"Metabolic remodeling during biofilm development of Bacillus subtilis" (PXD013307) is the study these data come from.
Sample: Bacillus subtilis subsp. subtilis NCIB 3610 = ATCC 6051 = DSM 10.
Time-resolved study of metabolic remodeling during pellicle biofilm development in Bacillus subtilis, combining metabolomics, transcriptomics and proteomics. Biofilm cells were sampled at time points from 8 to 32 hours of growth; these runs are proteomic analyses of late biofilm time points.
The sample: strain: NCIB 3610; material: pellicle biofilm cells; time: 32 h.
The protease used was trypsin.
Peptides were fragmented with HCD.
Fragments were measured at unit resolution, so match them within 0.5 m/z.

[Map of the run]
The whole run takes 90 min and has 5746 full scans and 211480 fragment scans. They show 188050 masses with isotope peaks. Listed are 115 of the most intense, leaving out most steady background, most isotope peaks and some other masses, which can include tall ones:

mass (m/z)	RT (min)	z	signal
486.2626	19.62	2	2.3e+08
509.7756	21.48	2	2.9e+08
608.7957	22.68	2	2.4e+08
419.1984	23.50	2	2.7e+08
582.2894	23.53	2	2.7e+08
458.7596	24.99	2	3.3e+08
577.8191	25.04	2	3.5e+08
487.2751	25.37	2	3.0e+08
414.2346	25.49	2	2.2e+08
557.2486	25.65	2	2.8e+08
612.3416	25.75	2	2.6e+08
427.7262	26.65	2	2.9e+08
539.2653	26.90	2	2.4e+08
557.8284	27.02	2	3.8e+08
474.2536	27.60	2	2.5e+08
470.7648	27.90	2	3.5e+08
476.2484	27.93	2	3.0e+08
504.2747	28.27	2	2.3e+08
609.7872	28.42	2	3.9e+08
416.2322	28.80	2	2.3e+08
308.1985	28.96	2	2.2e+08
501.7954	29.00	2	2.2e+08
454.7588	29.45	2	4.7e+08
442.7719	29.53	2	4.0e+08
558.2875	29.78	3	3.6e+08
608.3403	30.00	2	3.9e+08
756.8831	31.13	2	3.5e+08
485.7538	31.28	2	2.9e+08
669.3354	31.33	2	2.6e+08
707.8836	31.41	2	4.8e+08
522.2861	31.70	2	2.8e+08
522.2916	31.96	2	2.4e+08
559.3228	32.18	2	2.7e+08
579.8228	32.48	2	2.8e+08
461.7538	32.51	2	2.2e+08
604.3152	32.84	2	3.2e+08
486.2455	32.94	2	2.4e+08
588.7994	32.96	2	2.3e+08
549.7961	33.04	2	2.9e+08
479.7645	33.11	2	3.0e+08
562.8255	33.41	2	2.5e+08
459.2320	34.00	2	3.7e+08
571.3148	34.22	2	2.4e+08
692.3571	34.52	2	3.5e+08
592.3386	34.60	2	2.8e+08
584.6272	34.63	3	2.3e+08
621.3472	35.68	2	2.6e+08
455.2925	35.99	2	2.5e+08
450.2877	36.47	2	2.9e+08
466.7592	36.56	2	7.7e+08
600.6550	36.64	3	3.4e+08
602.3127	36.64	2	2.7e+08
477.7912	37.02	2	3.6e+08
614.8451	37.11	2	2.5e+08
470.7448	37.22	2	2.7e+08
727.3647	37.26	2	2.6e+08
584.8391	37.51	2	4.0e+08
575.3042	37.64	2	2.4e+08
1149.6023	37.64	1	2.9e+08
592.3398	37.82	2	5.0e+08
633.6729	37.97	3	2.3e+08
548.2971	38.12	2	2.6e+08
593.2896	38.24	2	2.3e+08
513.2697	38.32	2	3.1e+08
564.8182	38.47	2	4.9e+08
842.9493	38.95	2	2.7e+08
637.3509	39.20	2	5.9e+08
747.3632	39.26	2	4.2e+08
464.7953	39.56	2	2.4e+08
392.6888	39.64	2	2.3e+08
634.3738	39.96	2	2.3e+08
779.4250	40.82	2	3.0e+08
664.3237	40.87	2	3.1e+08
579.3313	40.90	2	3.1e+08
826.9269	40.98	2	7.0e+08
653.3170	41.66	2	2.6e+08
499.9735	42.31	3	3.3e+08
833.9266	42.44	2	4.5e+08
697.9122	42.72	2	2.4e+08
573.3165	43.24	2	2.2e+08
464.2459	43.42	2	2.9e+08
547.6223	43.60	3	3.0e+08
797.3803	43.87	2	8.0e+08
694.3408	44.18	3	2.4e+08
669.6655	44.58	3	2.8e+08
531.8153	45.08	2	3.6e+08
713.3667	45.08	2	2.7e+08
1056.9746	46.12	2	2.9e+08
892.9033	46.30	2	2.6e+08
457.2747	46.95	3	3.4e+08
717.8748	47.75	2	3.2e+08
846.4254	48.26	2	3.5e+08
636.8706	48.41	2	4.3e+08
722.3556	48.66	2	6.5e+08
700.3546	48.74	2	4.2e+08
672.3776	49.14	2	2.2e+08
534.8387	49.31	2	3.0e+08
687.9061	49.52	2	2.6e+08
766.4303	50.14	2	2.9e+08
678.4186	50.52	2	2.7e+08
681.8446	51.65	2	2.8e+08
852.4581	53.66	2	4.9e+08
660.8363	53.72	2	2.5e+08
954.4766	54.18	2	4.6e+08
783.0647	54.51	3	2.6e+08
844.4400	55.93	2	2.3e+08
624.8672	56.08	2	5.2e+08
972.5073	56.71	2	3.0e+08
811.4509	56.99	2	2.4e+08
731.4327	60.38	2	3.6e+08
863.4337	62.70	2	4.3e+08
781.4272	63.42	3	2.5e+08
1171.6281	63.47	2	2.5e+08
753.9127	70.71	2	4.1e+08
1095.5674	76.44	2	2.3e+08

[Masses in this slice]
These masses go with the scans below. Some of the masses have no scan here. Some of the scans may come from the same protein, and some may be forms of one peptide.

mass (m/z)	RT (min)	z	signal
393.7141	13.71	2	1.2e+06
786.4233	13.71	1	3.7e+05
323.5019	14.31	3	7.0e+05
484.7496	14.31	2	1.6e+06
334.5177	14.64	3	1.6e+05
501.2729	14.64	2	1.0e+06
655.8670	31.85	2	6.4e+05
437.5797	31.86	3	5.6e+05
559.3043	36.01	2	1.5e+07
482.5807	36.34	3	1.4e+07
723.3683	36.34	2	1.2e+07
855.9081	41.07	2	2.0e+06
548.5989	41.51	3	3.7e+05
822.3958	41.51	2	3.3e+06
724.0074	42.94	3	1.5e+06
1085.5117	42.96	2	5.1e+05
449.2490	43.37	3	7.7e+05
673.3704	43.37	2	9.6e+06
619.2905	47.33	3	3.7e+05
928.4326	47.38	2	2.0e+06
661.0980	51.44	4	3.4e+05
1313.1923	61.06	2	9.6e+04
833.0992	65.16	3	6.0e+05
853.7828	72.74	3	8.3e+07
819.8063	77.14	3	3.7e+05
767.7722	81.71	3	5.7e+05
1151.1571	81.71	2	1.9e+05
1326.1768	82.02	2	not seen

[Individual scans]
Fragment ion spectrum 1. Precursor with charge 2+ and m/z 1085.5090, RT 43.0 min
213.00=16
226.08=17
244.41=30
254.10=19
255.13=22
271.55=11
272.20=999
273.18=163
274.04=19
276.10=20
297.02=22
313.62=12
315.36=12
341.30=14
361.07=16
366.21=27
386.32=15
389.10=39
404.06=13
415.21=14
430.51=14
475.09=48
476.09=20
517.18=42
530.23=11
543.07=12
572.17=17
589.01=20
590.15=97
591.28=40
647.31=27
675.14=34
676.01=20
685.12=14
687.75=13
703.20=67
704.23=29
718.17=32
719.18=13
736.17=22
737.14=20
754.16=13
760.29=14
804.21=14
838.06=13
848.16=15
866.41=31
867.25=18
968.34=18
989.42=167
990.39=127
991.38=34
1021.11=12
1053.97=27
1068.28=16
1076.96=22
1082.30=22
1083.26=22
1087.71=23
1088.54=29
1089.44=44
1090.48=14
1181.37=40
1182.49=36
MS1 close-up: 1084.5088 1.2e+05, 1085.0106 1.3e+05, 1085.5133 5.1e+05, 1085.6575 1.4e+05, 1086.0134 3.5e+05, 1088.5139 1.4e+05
Peptide: ADKC(+57.02)DIYTDVPGVFTTDPR, probability 99%
Source protein: Aspartokinase 2 (lysC, P08495)
Fragment matches: 255.13 y2-NH3; 272.20 y2; 297.02 b3-H2O; 475.09 b4; 476.09 b4 iso1; 590.15 b5; 591.28 b5 iso1; 703.20 b6; 704.23 b6 iso1; 736.17 y6; 866.41 b7; 867.25 b7 iso1; 989.42 y9; 990.39 y9 iso1; 1082.30 b9; 1088.54 y10; 1181.37 b10; 1182.49 b10 iso1

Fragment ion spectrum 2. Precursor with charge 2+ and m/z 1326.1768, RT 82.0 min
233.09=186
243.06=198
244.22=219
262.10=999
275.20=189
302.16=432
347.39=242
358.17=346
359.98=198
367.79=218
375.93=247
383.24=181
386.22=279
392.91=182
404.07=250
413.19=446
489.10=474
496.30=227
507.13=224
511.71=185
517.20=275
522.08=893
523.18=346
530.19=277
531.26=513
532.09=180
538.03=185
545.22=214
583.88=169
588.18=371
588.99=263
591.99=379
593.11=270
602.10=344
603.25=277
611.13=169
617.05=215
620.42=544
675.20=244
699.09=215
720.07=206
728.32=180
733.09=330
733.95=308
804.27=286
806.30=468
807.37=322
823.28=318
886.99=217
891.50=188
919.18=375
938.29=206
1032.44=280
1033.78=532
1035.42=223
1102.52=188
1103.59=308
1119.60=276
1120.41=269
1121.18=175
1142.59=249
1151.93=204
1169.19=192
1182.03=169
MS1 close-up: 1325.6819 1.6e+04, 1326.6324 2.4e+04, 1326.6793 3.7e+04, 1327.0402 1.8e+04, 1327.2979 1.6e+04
Peptide: EMDMLLATGEQVTISLLSMALQEK, probability 99%
Source protein: Aspartokinase 2 (lysC, P08495)
Fragment matches: 233.09 a2; 243.06 b2-H2O; 375.93 b3; 404.07 y3; 489.10 b4-H2O; 507.13 b4; 517.20 y4; 588.18 y5; 602.10 b5-H2O; 733.09 b6; 804.27 b7; 806.30 y7; 1032.44 y9; 1119.60 y10

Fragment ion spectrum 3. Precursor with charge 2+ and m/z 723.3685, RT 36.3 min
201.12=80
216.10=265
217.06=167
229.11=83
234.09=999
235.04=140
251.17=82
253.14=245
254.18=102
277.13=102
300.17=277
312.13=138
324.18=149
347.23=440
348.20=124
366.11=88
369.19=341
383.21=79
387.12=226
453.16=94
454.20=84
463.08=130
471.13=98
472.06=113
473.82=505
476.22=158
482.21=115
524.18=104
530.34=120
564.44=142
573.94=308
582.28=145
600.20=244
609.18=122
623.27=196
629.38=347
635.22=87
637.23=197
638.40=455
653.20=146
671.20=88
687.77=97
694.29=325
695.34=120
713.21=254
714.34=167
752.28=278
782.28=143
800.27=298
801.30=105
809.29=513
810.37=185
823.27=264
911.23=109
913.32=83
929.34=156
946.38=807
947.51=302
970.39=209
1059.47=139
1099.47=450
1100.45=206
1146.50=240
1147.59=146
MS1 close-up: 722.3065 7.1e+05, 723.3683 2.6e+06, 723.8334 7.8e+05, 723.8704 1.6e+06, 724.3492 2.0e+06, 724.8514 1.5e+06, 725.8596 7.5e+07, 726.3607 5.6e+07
Peptide: AVESLHDAFELSK, probability 99%
Source protein: Aspartokinase 2 (lysC, P08495)
Fragment matches: 216.10 y2-H2O; 234.09 y2; 300.17 b3; 347.23 y3; 369.19 b4-H2O; 387.12 b4; 473.82 y8²⁺; 476.22 y4; 482.21 b5-H2O; 530.34 y9²⁺; 573.94 y10²⁺; 623.27 y5; 629.38 y11-H2O²⁺; 637.23 b6; 638.40 y11²⁺; 687.77 y12²⁺; 694.29 y6; 695.34 y6 iso1; 752.28 b7; 809.29 y7; 810.37 y7 iso1; 823.27 b8; 929.34 y8-NH3; 946.38 y8; 947.51 y8 iso1; 970.39 b9; 1059.47 y9; 1099.47 b10; 1100.45 b10 iso1; 1146.50 y10; 1147.59 y10 iso1

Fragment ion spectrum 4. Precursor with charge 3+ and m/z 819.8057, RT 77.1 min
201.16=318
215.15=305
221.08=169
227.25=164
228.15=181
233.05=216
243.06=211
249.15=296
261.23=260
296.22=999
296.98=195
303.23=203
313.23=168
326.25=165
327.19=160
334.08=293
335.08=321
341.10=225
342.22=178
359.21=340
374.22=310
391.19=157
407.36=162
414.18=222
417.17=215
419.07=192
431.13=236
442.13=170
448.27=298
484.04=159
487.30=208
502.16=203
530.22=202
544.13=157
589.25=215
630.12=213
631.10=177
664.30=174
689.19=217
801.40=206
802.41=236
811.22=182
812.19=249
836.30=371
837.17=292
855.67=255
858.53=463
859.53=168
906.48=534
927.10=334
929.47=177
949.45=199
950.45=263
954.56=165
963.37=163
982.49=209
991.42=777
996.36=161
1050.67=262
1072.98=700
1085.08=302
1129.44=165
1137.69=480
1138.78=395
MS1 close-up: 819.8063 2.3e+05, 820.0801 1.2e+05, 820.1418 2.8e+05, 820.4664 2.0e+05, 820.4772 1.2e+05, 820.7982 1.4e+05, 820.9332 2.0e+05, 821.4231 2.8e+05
Peptide: VTIYGLTSGLTTLSTIFTTLAKR, probability 99%
Source protein: Aspartokinase 2 (lysC, P08495)
Fragment matches: 201.16 b2; 296.22 b3-H2O; 303.23 y2; 374.22 y3; 487.30 y4; 812.19 y15²⁺; 855.67 y16²⁺; 906.48 y17²⁺; 991.42 y19²⁺; 1050.67 y9; 1072.98 y20²⁺; 1129.44 y21²⁺; 1137.69 y10; 1138.78 y10 iso1

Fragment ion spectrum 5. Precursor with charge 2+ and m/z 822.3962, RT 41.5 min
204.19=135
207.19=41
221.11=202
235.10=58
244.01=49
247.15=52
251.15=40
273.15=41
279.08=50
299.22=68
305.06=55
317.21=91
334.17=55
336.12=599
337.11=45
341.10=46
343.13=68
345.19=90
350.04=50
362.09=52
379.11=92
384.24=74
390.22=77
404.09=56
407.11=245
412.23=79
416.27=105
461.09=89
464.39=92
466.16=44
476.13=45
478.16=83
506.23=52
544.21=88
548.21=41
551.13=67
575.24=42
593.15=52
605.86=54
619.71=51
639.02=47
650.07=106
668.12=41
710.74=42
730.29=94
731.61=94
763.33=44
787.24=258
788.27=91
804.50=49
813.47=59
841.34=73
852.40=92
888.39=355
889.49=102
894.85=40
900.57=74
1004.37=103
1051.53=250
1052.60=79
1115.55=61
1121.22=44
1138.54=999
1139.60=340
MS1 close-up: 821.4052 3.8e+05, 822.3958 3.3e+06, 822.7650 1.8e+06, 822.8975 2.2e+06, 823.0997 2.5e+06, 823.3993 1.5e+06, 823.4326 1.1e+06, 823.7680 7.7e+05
Peptide: GYDAVSYTGWQAGIR, probability 99%
Source protein: Aspartokinase 2 (lysC, P08495)
Fragment matches: 221.11 b2; 336.12 b3; 345.19 y3; 379.11 a4; 407.11 b4; 416.27 y4; 478.16 a5; 506.23 b5; 544.21 y5; 575.24 b6-H2O; 593.15 b6; 730.29 y6; 787.24 y7; 788.27 y7 iso1; 813.47 parent-H2O²⁺; 888.39 y8; 889.49 y8 iso1; 1051.53 y9; 1052.60 y9 iso1; 1138.54 y10; 1139.60 y10 iso1

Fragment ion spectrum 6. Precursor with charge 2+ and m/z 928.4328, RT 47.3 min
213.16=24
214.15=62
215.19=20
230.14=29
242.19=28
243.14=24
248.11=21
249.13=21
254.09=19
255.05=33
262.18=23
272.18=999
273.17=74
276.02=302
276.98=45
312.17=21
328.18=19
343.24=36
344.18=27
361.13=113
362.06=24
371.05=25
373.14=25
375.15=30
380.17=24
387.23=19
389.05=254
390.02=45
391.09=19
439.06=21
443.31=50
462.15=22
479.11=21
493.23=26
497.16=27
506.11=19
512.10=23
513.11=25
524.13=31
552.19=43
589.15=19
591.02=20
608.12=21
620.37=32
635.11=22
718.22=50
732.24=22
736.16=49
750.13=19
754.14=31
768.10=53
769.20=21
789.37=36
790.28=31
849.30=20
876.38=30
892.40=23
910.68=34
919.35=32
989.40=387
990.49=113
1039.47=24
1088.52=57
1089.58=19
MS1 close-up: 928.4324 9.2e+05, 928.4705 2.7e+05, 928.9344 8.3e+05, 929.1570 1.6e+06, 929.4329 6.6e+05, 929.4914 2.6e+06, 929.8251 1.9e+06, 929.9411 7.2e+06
Relative to scan 1, this peptide measures about 314.15 Da lighter. The peaks in common include scan 1's y2, y9 and y10. Moved by the same mass: scan 1's b5 to 276.02 (b2 here), b6 to 389.05 (b3 here), b7 to 552.19 (b4 here).
Peptide: C(+57.02)DIYTDVPGVFTTDPR, probability 99%
Source protein: Aspartokinase 2 (lysC, P08495)
Fragment matches: 254.09 y2-H2O; 255.05 y2-NH3; 272.18 y2; 276.02 b2; 361.13 a3; 371.05 b3-H2O; 387.23 y3; 389.05 b3; 390.02 b3 iso1; 524.13 a4; 552.19 b4; 589.15 y5; 635.11 b5-H2O; 849.30 b7-H2O; 892.40 y8; 989.40 y9; 990.49 y9 iso1; 1088.52 y10; 1089.58 y10 iso1

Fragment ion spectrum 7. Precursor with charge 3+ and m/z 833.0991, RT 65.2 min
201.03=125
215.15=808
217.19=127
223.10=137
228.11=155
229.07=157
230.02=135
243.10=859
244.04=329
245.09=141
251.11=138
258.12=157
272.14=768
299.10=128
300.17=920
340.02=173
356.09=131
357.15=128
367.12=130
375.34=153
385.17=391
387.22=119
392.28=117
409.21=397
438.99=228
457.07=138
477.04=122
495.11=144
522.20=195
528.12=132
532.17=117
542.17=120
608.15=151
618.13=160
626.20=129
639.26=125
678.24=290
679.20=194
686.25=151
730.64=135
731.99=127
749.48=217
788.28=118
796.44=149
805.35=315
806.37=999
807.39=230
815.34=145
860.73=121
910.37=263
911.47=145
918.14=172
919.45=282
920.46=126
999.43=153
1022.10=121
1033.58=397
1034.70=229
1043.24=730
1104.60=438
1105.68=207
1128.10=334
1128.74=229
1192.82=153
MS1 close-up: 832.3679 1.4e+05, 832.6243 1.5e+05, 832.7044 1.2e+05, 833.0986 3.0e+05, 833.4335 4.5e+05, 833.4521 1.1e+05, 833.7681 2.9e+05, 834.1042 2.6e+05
Peptide: LEGISYDEMLELANLGAGVLHPR, probability 99%
Source protein: Aspartokinase 2 (lysC, P08495)
Fragment matches: 215.15 a2; 243.10 b2; 272.14 y2; 300.17 b3; 375.34 y7²⁺; 385.17 a4; 409.21 y3; 522.20 y4; 678.24 y6; 730.64 y14²⁺; 749.48 y7; 796.44 y15²⁺; 806.37 y8; 807.39 y8 iso1; 860.73 y16²⁺; 910.37 b17²⁺; 918.14 y17²⁺; 919.45 y9; 920.46 y9 iso1; 999.43 y18²⁺; 1033.58 y10; 1034.70 y10 iso1; 1043.24 y19²⁺; 1104.60 y11; 1105.68 y11 iso1; 1128.10 y21²⁺; 1192.82 y22²⁺

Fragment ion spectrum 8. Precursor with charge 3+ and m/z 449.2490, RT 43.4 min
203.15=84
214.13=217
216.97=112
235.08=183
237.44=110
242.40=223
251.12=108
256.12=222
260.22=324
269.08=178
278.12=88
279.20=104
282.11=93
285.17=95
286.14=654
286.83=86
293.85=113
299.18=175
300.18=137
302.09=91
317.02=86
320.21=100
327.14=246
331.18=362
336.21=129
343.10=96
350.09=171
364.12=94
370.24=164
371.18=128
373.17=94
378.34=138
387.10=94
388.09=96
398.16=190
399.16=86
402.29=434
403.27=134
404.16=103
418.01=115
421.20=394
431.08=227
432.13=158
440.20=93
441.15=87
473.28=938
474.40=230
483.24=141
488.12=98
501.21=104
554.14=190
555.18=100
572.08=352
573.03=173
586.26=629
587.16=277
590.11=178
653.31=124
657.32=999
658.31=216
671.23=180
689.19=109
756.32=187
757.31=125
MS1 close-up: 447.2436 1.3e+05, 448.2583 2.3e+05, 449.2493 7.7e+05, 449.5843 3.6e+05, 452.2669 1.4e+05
Peptide: GGSDTTAVALAAALK, probability 99%
Source protein: Aspartokinase 2 (lysC, P08495)
Fragment matches: 260.22 y2; 317.02 b4; 331.18 y3; 402.29 y4; 403.27 y4 iso1; 418.01 b5; 473.28 y5; 474.40 y5 iso1; 586.26 y6; 587.16 y6 iso1; 590.11 b7; 657.32 y7; 658.31 y7 iso1; 689.19 b8; 756.32 y8

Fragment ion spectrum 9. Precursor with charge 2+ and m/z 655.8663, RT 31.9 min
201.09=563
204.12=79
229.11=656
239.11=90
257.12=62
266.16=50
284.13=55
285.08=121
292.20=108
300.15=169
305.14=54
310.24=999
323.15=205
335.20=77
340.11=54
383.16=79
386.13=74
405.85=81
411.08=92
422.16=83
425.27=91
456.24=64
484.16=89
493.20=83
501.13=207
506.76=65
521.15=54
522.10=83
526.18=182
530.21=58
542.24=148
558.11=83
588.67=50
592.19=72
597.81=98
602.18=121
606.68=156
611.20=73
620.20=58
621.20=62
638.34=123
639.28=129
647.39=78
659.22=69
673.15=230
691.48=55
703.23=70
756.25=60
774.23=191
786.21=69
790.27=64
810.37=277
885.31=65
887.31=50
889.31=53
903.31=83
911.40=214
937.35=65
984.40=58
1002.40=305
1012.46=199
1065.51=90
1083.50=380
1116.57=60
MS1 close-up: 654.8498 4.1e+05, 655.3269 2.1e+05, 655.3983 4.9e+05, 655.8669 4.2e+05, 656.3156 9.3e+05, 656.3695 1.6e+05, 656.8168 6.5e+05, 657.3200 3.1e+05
Peptide: GHQVVVVVSAMGK, probability 99%
Source protein: Aspartokinase 2 (lysC, P08495)
Fragment matches: 204.12 y2; 305.14 b3-H2O; 323.15 b3; 335.20 y3; 422.16 b4; 493.20 y5; 521.15 b5; 620.20 b6; 1116.57 y11

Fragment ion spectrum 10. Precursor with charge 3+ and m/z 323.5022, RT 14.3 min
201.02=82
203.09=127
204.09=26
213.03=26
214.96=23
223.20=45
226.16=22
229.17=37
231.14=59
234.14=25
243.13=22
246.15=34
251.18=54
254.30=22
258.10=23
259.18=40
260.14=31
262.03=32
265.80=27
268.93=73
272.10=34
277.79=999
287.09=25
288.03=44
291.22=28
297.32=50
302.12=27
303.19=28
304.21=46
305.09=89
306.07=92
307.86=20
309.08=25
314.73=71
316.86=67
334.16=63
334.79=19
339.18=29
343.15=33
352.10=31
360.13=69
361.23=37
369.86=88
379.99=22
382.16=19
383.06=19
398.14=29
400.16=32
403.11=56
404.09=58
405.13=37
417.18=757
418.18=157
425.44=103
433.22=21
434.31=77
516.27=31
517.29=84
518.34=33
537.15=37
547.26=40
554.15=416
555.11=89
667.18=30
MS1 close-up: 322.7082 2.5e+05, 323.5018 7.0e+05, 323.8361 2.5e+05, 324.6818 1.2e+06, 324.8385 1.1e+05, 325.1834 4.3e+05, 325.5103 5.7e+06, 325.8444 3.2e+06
Peptide: TEAIHGNAR, probability 99%
Source protein: Aspartokinase 2 (lysC, P08495)
Fragment matches: 203.09 a2; 231.14 b2; 246.15 y2; 277.79 y5²⁺; 302.12 b3; 305.09 b6²⁺; 360.13 y3; 369.86 y7²⁺; 417.18 y4; 418.18 y4 iso1; 425.44 y8-H2O²⁺; 554.15 y5; 555.11 y5 iso1

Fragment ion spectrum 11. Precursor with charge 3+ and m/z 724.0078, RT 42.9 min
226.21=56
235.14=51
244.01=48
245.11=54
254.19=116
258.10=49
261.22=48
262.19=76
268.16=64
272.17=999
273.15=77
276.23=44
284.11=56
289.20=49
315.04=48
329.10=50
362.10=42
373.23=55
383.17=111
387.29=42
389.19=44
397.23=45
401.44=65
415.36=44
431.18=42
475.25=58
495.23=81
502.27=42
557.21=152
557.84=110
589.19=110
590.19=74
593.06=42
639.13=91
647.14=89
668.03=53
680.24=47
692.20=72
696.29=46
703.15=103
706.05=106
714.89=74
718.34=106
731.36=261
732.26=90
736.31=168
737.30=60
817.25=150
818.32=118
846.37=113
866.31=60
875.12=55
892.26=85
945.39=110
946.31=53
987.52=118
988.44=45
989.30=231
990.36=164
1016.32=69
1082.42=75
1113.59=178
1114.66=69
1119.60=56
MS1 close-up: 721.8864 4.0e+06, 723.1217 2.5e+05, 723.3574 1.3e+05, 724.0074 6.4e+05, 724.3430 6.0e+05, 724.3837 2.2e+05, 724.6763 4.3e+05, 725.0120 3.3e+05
Same neutral mass as scan 1, in a different charge state and at about the same time. Shared peaks include that scan's b6, b7, b9, y2, y6 and y9.
Peptide: ADKC(+57.02)DIYTDVPGVFTTDPR, probability 99%
Source protein: Aspartokinase 2 (lysC, P08495)
Fragment matches: 254.19 y2-H2O; 272.17 y2; 315.04 b3; 495.23 y9²⁺; 589.19 y5; 703.15 b6; 736.31 y6; 737.30 y6 iso1; 817.25 y7-H2O; 866.31 b7; 892.26 y8 or b16²⁺; 989.30 y9; 990.36 y9 iso1; 1082.42 b9

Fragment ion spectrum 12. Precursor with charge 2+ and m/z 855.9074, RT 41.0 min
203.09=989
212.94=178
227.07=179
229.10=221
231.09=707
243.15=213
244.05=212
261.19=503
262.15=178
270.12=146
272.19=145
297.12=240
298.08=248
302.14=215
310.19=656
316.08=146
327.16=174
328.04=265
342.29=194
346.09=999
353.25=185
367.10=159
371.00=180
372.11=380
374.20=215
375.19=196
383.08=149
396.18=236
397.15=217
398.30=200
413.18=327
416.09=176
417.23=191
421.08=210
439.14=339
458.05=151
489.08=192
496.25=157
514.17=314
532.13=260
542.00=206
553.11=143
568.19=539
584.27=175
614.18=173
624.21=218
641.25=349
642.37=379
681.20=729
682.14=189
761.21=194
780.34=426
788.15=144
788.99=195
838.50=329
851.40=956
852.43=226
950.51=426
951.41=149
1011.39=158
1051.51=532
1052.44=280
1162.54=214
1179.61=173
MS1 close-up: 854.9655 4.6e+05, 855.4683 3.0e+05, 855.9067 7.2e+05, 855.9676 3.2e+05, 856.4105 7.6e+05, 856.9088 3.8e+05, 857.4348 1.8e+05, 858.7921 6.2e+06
Peptide: TEDADQTVAVLEEYK, probability 99%
Source protein: Aspartokinase 2 (lysC, P08495)
Fragment matches: 203.09 a2; 212.94 b2-H2O; 231.09 b2; 310.19 y2; 328.04 b3-H2O; 346.09 b3; 417.23 b4 or y7-H2O²⁺; 439.14 y3; 514.17 b5-H2O; 532.13 b5; 568.19 y4; 681.20 y5; 682.14 y5 iso1; 761.21 b7; 780.34 y6; 851.40 y7; 852.43 y7 iso1; 950.51 y8; 951.41 y8 iso1; 1051.51 y9; 1052.44 y9 iso1; 1162.54 y10-NH3; 1179.61 y10

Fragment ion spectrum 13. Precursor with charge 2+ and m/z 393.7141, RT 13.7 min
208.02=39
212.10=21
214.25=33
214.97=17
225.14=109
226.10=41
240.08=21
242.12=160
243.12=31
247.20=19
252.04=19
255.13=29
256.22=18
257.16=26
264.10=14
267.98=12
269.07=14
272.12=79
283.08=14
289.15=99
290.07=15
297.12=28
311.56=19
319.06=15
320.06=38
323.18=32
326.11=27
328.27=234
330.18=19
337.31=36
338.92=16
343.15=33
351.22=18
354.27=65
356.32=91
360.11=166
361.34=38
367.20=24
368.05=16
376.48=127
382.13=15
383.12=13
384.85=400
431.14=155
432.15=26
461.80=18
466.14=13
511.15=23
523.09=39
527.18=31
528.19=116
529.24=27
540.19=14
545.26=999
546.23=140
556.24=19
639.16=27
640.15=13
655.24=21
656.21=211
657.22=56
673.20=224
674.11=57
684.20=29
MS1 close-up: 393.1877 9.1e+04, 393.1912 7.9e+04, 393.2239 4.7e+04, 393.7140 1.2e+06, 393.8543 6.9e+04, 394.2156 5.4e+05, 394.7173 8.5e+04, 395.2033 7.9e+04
Peptide: IQNAANR, probability 99%
Source protein: Aspartokinase 2 (lysC, P08495)
Fragment matches: 214.25 a2; 225.14 b2-NH3; 242.12 b2; 272.12 y2-NH3; 289.15 y2; 328.27 a3; 343.15 y3-NH3; 356.32 b3; 360.11 y3; 384.85 parent-H2O²⁺; 431.14 y4; 432.15 y4 iso1; 528.19 y5-NH3; 529.24 y5-NH3 iso1; 545.26 y5; 546.23 y5 iso1; 656.21 y6-NH3; 657.22 y6-NH3 iso1; 673.20 y6; 674.11 y6 iso1

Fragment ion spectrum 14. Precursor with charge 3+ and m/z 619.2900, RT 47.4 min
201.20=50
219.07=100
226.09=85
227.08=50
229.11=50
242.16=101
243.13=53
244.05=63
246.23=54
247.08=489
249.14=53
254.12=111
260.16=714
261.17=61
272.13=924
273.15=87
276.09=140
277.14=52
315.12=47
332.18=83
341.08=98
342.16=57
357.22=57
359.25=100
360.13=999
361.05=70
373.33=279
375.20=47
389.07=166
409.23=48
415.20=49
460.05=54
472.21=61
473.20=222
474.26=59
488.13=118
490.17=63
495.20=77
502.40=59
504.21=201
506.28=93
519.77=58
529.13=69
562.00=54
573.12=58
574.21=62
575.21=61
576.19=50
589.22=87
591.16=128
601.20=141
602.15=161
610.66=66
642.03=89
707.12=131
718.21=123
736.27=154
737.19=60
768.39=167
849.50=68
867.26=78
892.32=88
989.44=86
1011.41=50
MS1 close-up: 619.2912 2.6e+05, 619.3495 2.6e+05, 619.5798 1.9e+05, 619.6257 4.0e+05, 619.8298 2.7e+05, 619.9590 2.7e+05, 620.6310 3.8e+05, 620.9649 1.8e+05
The same neutral mass as scan 6, at another charge and at about the same time. Shared peaks include scan 6's b2, b3, y2, y5, y8 and y9.
Peptide: C(+57.02)DIYTDVPGVFTTDPR, probability 98%
Source protein: Aspartokinase 2 (lysC, P08495)
Fragment matches: 254.12 y2-H2O; 272.13 y2; 276.09 b2; 389.07 b3; 488.13 y4; 495.20 y9²⁺; 589.22 y5; 602.15 y11²⁺; 718.21 y6-H2O; 736.27 y6; 737.19 y6 iso1; 867.26 b7; 892.32 y8; 989.44 y9

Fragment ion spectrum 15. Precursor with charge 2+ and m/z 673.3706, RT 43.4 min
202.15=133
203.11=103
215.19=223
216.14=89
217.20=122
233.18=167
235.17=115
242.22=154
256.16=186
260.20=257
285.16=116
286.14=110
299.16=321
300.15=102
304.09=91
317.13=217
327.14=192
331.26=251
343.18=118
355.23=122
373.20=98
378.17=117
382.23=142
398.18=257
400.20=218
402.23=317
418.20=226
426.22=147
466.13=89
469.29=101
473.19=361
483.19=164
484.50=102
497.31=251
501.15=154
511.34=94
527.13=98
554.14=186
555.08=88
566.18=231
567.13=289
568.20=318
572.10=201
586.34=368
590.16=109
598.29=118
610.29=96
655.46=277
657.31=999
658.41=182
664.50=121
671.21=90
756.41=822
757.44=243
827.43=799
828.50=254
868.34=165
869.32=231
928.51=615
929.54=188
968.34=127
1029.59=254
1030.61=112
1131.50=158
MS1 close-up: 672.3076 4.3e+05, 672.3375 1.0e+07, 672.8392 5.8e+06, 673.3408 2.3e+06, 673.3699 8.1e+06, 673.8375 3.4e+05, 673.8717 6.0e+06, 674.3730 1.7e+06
The same neutral mass as scan 8, at another charge and at about the same time. Shared peaks include scan 8's b7, y2, y3, y4, y5, y6, y7 and y8.
Peptide: GGSDTTAVALAAALK, probability 99%
Source protein: Aspartokinase 2 (lysC, P08495)
Fragment matches: 202.15 b3; 242.22 y2-H2O; 260.20 y2; 299.16 b4-H2O; 317.13 b4; 331.26 y3; 400.20 b5-H2O; 402.23 y4; 418.20 b5; 473.19 y5; 501.15 b6-H2O; 568.20 y6-H2O; 572.10 b7-H2O; 586.34 y6; 590.16 b7; 657.31 y7; 658.41 y7 iso1; 664.50 parent-H2O²⁺; 671.21 b8-H2O; 756.41 y8; 757.44 y8 iso1; 827.43 y9; 828.50 y9 iso1; 928.51 y10; 929.54 y10 iso1; 1029.59 y11; 1030.61 y11 iso1

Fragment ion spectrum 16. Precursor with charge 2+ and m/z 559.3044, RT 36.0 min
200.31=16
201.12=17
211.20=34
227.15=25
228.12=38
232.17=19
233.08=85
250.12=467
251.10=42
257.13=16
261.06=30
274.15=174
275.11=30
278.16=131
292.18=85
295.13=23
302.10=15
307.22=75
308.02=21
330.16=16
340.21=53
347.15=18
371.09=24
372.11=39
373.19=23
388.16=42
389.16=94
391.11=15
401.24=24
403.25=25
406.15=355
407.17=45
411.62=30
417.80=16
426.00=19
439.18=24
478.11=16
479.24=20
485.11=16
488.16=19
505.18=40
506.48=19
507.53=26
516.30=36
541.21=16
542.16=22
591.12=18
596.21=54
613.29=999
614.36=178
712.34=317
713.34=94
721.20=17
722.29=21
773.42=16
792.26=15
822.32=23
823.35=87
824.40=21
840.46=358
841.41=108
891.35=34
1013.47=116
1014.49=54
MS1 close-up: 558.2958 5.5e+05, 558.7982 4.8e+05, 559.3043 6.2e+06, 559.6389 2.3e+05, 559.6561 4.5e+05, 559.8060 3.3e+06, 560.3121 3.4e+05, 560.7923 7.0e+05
Peptide: NYQVPLEVR, probability 99%
Source protein: Aspartokinase 2 (lysC, P08495)
Fragment matches: 250.12 a2; 261.06 b2-NH3; 274.15 y2; 278.16 b2; 307.22 y5²⁺; 388.16 b3-H2O; 389.16 b3-NH3; 403.25 y3; 406.15 b3; 407.17 b3 iso1; 505.18 b4; 516.30 y4; 596.21 y5-NH3; 613.29 y5; 614.36 y5 iso1; 712.34 y6; 713.34 y6 iso1; 823.35 y7-NH3; 824.40 y7-NH3 iso1; 840.46 y7; 841.41 y7 iso1

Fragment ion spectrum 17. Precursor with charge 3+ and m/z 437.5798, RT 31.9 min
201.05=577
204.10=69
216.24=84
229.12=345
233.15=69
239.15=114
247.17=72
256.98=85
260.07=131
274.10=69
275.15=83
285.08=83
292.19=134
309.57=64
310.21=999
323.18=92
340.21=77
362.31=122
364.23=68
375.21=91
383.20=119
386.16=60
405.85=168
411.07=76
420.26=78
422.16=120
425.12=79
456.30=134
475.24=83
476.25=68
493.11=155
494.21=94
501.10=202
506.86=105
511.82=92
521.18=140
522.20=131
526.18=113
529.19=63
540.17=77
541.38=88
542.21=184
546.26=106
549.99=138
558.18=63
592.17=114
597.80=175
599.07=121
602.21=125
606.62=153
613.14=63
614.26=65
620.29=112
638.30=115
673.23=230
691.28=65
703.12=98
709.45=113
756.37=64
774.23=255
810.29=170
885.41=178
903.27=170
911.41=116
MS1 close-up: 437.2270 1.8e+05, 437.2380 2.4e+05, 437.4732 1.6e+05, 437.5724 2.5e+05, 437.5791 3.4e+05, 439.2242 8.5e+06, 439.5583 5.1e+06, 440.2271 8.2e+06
The same neutral mass as scan 9, at another charge and at about the same time. The peaks in common include that scan's b3, b4, b5, b6, y2 and y5.
Peptide: GHQVVVVVSAMGK, probability 99%
Source protein: Aspartokinase 2 (lysC, P08495)
Fragment matches: 204.10 y2; 247.17 y5²⁺; 310.21 b6²⁺; 323.18 b3; 422.16 b4; 493.11 y5; 521.18 b5; 592.17 y6; 620.29 b6; 691.28 y7

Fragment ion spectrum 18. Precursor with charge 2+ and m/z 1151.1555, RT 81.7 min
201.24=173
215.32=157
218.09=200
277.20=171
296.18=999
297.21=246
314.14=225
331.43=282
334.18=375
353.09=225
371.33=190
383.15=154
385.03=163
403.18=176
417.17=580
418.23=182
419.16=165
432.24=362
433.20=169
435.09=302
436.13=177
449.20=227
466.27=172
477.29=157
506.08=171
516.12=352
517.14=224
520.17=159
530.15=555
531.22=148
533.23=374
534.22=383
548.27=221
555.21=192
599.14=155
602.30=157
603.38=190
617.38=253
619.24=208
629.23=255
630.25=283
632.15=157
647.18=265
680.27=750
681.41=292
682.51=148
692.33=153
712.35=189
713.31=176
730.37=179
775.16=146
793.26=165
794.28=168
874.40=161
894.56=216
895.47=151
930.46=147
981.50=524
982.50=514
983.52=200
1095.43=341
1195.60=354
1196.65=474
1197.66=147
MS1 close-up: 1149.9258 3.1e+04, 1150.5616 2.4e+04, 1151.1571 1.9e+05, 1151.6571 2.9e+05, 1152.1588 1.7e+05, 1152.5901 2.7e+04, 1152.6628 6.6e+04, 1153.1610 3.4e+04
Relative to scan 4, the neutral mass is about 156.10 Da lighter. Moved by the same mass: that scan's y3 to 218.09 (y2 here), y9 to 894.56 (y8 here), y10 to 981.50 (y9 here).
Peptide: VTIYGLTSGLTTLSTIFTTLAK, probability 99%
Source protein: Aspartokinase 2 (lysC, P08495)
Fragment matches: 218.09 y2; 296.18 b3-H2O; 314.14 b3; 432.24 y4; 449.20 a4; 477.29 b4; 533.23 y5; 534.22 b5; 619.24 a6; 629.23 b6-H2O; 647.18 b6; 680.27 y6; 681.41 y6 iso1; 730.37 b7-H2O; 874.40 b9-H2O; 894.56 y8; 895.47 y8 iso1; 981.50 y9; 1195.60 y11

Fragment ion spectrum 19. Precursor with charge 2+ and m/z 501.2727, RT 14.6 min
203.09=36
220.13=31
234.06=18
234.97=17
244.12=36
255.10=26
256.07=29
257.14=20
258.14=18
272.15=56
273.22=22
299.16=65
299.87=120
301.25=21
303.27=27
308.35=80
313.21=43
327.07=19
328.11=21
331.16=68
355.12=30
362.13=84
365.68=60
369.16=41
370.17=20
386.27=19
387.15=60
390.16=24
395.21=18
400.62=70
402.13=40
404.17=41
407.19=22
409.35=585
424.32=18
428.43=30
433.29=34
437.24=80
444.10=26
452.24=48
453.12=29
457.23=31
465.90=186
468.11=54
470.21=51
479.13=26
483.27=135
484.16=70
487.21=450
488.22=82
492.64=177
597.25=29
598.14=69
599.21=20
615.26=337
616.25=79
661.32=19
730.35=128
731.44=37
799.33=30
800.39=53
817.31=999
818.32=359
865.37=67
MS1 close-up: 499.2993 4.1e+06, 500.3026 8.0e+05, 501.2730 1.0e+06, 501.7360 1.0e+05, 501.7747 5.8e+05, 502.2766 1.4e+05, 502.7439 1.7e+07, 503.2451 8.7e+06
Peptide: AISDQPSKR, probability 99%
Source protein: Aspartokinase 2 (lysC, P08495)
Fragment matches: 272.15 b3; 303.27 y2; 308.35 y5²⁺; 365.68 y6²⁺; 369.16 b4-H2O; 387.15 b4; 390.16 y3; 409.35 y7²⁺; 465.90 y8²⁺; 470.21 y4-NH3; 487.21 y4; 488.22 y4 iso1; 597.25 y5-H2O; 615.26 y5; 616.25 y5 iso1; 730.35 y6; 731.44 y6 iso1; 800.39 y7-NH3; 817.31 y7; 818.32 y7 iso1

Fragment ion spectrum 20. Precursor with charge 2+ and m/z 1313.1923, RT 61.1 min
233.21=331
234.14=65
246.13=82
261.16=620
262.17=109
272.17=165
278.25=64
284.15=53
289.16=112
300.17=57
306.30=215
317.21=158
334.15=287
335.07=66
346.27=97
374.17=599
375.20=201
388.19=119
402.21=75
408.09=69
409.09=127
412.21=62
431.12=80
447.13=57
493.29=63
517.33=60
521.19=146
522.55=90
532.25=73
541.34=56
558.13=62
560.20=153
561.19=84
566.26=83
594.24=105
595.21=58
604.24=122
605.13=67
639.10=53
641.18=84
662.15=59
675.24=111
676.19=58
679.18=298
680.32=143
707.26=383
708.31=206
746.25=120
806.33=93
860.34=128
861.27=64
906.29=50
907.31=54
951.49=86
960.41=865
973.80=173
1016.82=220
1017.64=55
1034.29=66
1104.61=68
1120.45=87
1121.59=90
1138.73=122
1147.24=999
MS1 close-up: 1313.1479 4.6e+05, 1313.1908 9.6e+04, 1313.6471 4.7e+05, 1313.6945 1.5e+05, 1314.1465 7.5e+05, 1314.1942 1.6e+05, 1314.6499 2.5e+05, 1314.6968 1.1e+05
Relative to scan 7, the neutral mass is about 128.09 Da heavier. Shared peaks include scan 7's y2, y3, y4, y8 and y11.
Peptide: KLEGISYDEMLELANLGAGVLHPR, probability 90%
Source protein: Aspartokinase 2 (lysC, P08495)
Fragment matches: 272.17 y2; 409.09 y3; 522.55 y4; 541.34 b5; 806.33 y8; 906.29 b8; 1104.61 y11

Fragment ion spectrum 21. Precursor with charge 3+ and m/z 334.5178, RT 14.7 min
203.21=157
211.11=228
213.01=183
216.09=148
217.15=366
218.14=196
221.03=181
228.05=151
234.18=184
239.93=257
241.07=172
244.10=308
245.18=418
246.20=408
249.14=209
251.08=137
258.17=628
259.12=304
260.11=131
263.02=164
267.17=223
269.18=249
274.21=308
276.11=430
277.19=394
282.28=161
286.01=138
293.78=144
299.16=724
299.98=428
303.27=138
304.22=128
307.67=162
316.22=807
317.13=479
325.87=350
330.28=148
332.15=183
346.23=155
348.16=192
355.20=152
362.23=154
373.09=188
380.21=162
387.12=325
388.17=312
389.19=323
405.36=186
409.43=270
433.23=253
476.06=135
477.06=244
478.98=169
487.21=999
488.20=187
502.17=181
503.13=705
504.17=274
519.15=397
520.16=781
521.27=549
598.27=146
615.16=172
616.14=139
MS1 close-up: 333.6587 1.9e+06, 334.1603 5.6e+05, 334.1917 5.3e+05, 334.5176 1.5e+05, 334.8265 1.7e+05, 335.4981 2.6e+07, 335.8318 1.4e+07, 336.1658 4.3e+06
Same neutral mass as scan 19, at another charge and at about the same time. The peaks in common include scan 19's b4, y2, y4 and y7²⁺.
Peptide: AISDQPSKR, probability 85% / another sequence or form, probability 15%
Source protein: Aspartokinase 2 (lysC, P08495)
Fragment matches: 244.10 y4²⁺ or a3; 258.17 b5²⁺; 303.27 y2; 387.12 b4; 409.43 y7²⁺; 487.21 y4; 488.20 y4 iso1

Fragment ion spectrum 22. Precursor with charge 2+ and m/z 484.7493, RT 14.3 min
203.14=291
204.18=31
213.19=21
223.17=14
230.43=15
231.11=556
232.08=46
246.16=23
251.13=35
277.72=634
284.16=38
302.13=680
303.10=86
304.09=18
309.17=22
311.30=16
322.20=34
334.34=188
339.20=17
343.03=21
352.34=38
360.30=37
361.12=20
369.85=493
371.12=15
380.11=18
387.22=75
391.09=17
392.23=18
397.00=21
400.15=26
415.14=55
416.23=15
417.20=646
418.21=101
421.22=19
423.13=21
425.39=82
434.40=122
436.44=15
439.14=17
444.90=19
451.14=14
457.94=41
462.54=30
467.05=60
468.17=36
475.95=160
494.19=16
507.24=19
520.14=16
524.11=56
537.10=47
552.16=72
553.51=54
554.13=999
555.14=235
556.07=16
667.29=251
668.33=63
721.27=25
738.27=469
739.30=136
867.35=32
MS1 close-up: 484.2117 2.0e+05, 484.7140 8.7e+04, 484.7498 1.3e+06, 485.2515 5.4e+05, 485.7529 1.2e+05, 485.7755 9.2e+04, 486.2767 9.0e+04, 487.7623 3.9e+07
Same neutral mass as scan 10, at another charge and at about the same time. Shared peaks include scan 10's b2, b3, y2, y3, y4, y5, y5²⁺ and y7²⁺.
Peptide: TEAIHGNAR, probability 99%
Source protein: Aspartokinase 2 (lysC, P08495)
Fragment matches: 203.14 a2; 213.19 b2-H2O; 231.11 b2; 246.16 y2; 277.72 y5²⁺; 284.16 b3-H2O; 302.13 b3; 334.34 y6²⁺; 343.03 y3-NH3; 360.30 y3; 369.85 y7²⁺; 387.22 a4; 397.00 b4-H2O; 400.15 y4-NH3; 415.14 b4; 416.23 b4 iso1; 417.20 y4; 418.21 y4 iso1; 425.39 y8-H2O²⁺; 434.40 y8²⁺; 475.95 parent-H2O²⁺; 537.10 y5-NH3; 552.16 b5; 554.13 y5; 555.14 y5 iso1; 667.29 y6; 668.33 y6 iso1; 721.27 y7-NH3; 738.27 y7; 739.30 y7 iso1; 867.35 y8

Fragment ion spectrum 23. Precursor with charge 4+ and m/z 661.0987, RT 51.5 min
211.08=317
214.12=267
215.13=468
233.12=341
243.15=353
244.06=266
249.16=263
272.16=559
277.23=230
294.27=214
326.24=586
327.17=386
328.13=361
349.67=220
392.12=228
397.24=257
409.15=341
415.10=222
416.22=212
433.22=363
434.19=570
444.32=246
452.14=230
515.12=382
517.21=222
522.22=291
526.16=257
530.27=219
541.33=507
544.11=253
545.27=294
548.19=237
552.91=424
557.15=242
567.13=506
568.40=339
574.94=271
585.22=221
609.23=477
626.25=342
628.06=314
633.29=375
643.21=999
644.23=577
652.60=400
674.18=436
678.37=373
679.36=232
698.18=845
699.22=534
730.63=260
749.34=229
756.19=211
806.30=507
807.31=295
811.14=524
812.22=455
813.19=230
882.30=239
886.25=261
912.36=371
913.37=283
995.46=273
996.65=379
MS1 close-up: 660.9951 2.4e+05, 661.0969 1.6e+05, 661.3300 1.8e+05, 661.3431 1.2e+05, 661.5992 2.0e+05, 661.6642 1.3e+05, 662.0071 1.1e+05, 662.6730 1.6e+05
Relative to scan 20, the neutral mass is about 16.00 Da heavier. The peaks in common include scan 20's b5, y2, y3, y4 and y8.
Peptide: KLEGISYDEM(+15.99)LELANLGAGVLHPR, probability 99%
Source protein: Aspartokinase 2 (lysC, P08495)
Fragment matches: 214.12 a2; 272.16 y2; 392.12 y3-NH3; 409.15 y3; 522.22 y4; 541.33 b5; 609.23 y12²⁺; 674.18 y13²⁺; 678.37 y6; 730.63 y14²⁺; 749.34 y7; 806.30 y8; 807.31 y8 iso1

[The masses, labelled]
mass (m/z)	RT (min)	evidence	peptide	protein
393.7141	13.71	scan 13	IQNAANR	lysC
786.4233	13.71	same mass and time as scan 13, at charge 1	IQNAANR	lysC
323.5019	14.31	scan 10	TEAIHGNAR	lysC
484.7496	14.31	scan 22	TEAIHGNAR	lysC
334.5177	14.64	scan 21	AISDQPSKR	lysC
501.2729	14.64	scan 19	AISDQPSKR	lysC
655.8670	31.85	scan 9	GHQVVVVVSAMGK	lysC
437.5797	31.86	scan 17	GHQVVVVVSAMGK	lysC
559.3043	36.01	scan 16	NYQVPLEVR	lysC
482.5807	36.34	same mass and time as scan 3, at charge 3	AVESLHDAFELSK	lysC
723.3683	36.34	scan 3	AVESLHDAFELSK	lysC
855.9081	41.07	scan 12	TEDADQTVAVLEEYK	lysC
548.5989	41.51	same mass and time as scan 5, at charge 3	GYDAVSYTGWQAGIR	lysC
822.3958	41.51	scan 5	GYDAVSYTGWQAGIR	lysC
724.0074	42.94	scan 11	ADKC(+57.02)DIYTDVPGVFTTDPR	lysC
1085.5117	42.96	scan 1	ADKC(+57.02)DIYTDVPGVFTTDPR	lysC
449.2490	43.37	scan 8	GGSDTTAVALAAALK	lysC
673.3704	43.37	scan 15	GGSDTTAVALAAALK	lysC
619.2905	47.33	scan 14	C(+57.02)DIYTDVPGVFTTDPR	lysC
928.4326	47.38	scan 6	C(+57.02)DIYTDVPGVFTTDPR	lysC
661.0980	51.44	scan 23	KLEGISYDEM(+15.99)LELANLGAGVLHPR	lysC
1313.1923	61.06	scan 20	KLEGISYDEMLELANLGAGVLHPR	lysC
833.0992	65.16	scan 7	LEGISYDEMLELANLGAGVLHPR	lysC
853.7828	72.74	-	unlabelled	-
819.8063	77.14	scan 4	VTIYGLTSGLTTLSTIFTTLAKR	lysC
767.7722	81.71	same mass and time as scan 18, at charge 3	VTIYGLTSGLTTLSTIFTTLAK	lysC
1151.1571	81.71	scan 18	VTIYGLTSGLTTLSTIFTTLAK	lysC
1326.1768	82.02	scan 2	EMDMLLATGEQVTISLLSMALQEK	lysC

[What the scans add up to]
- Scans 1, 2, 3, 4, 5, 6, 7, 8, 9, 10, 11, 12, 13, 14, 15, 16, 17, 18, 19, 20, 21, 22 and 23: 16 peptides of Aspartokinase 2 (lysC, P08495). These scans cover residues 19-25, 33-45, 56-112, 151-184, 191-214, 221-229, 264-286, 310-324 and 391-403 of its 408 residues.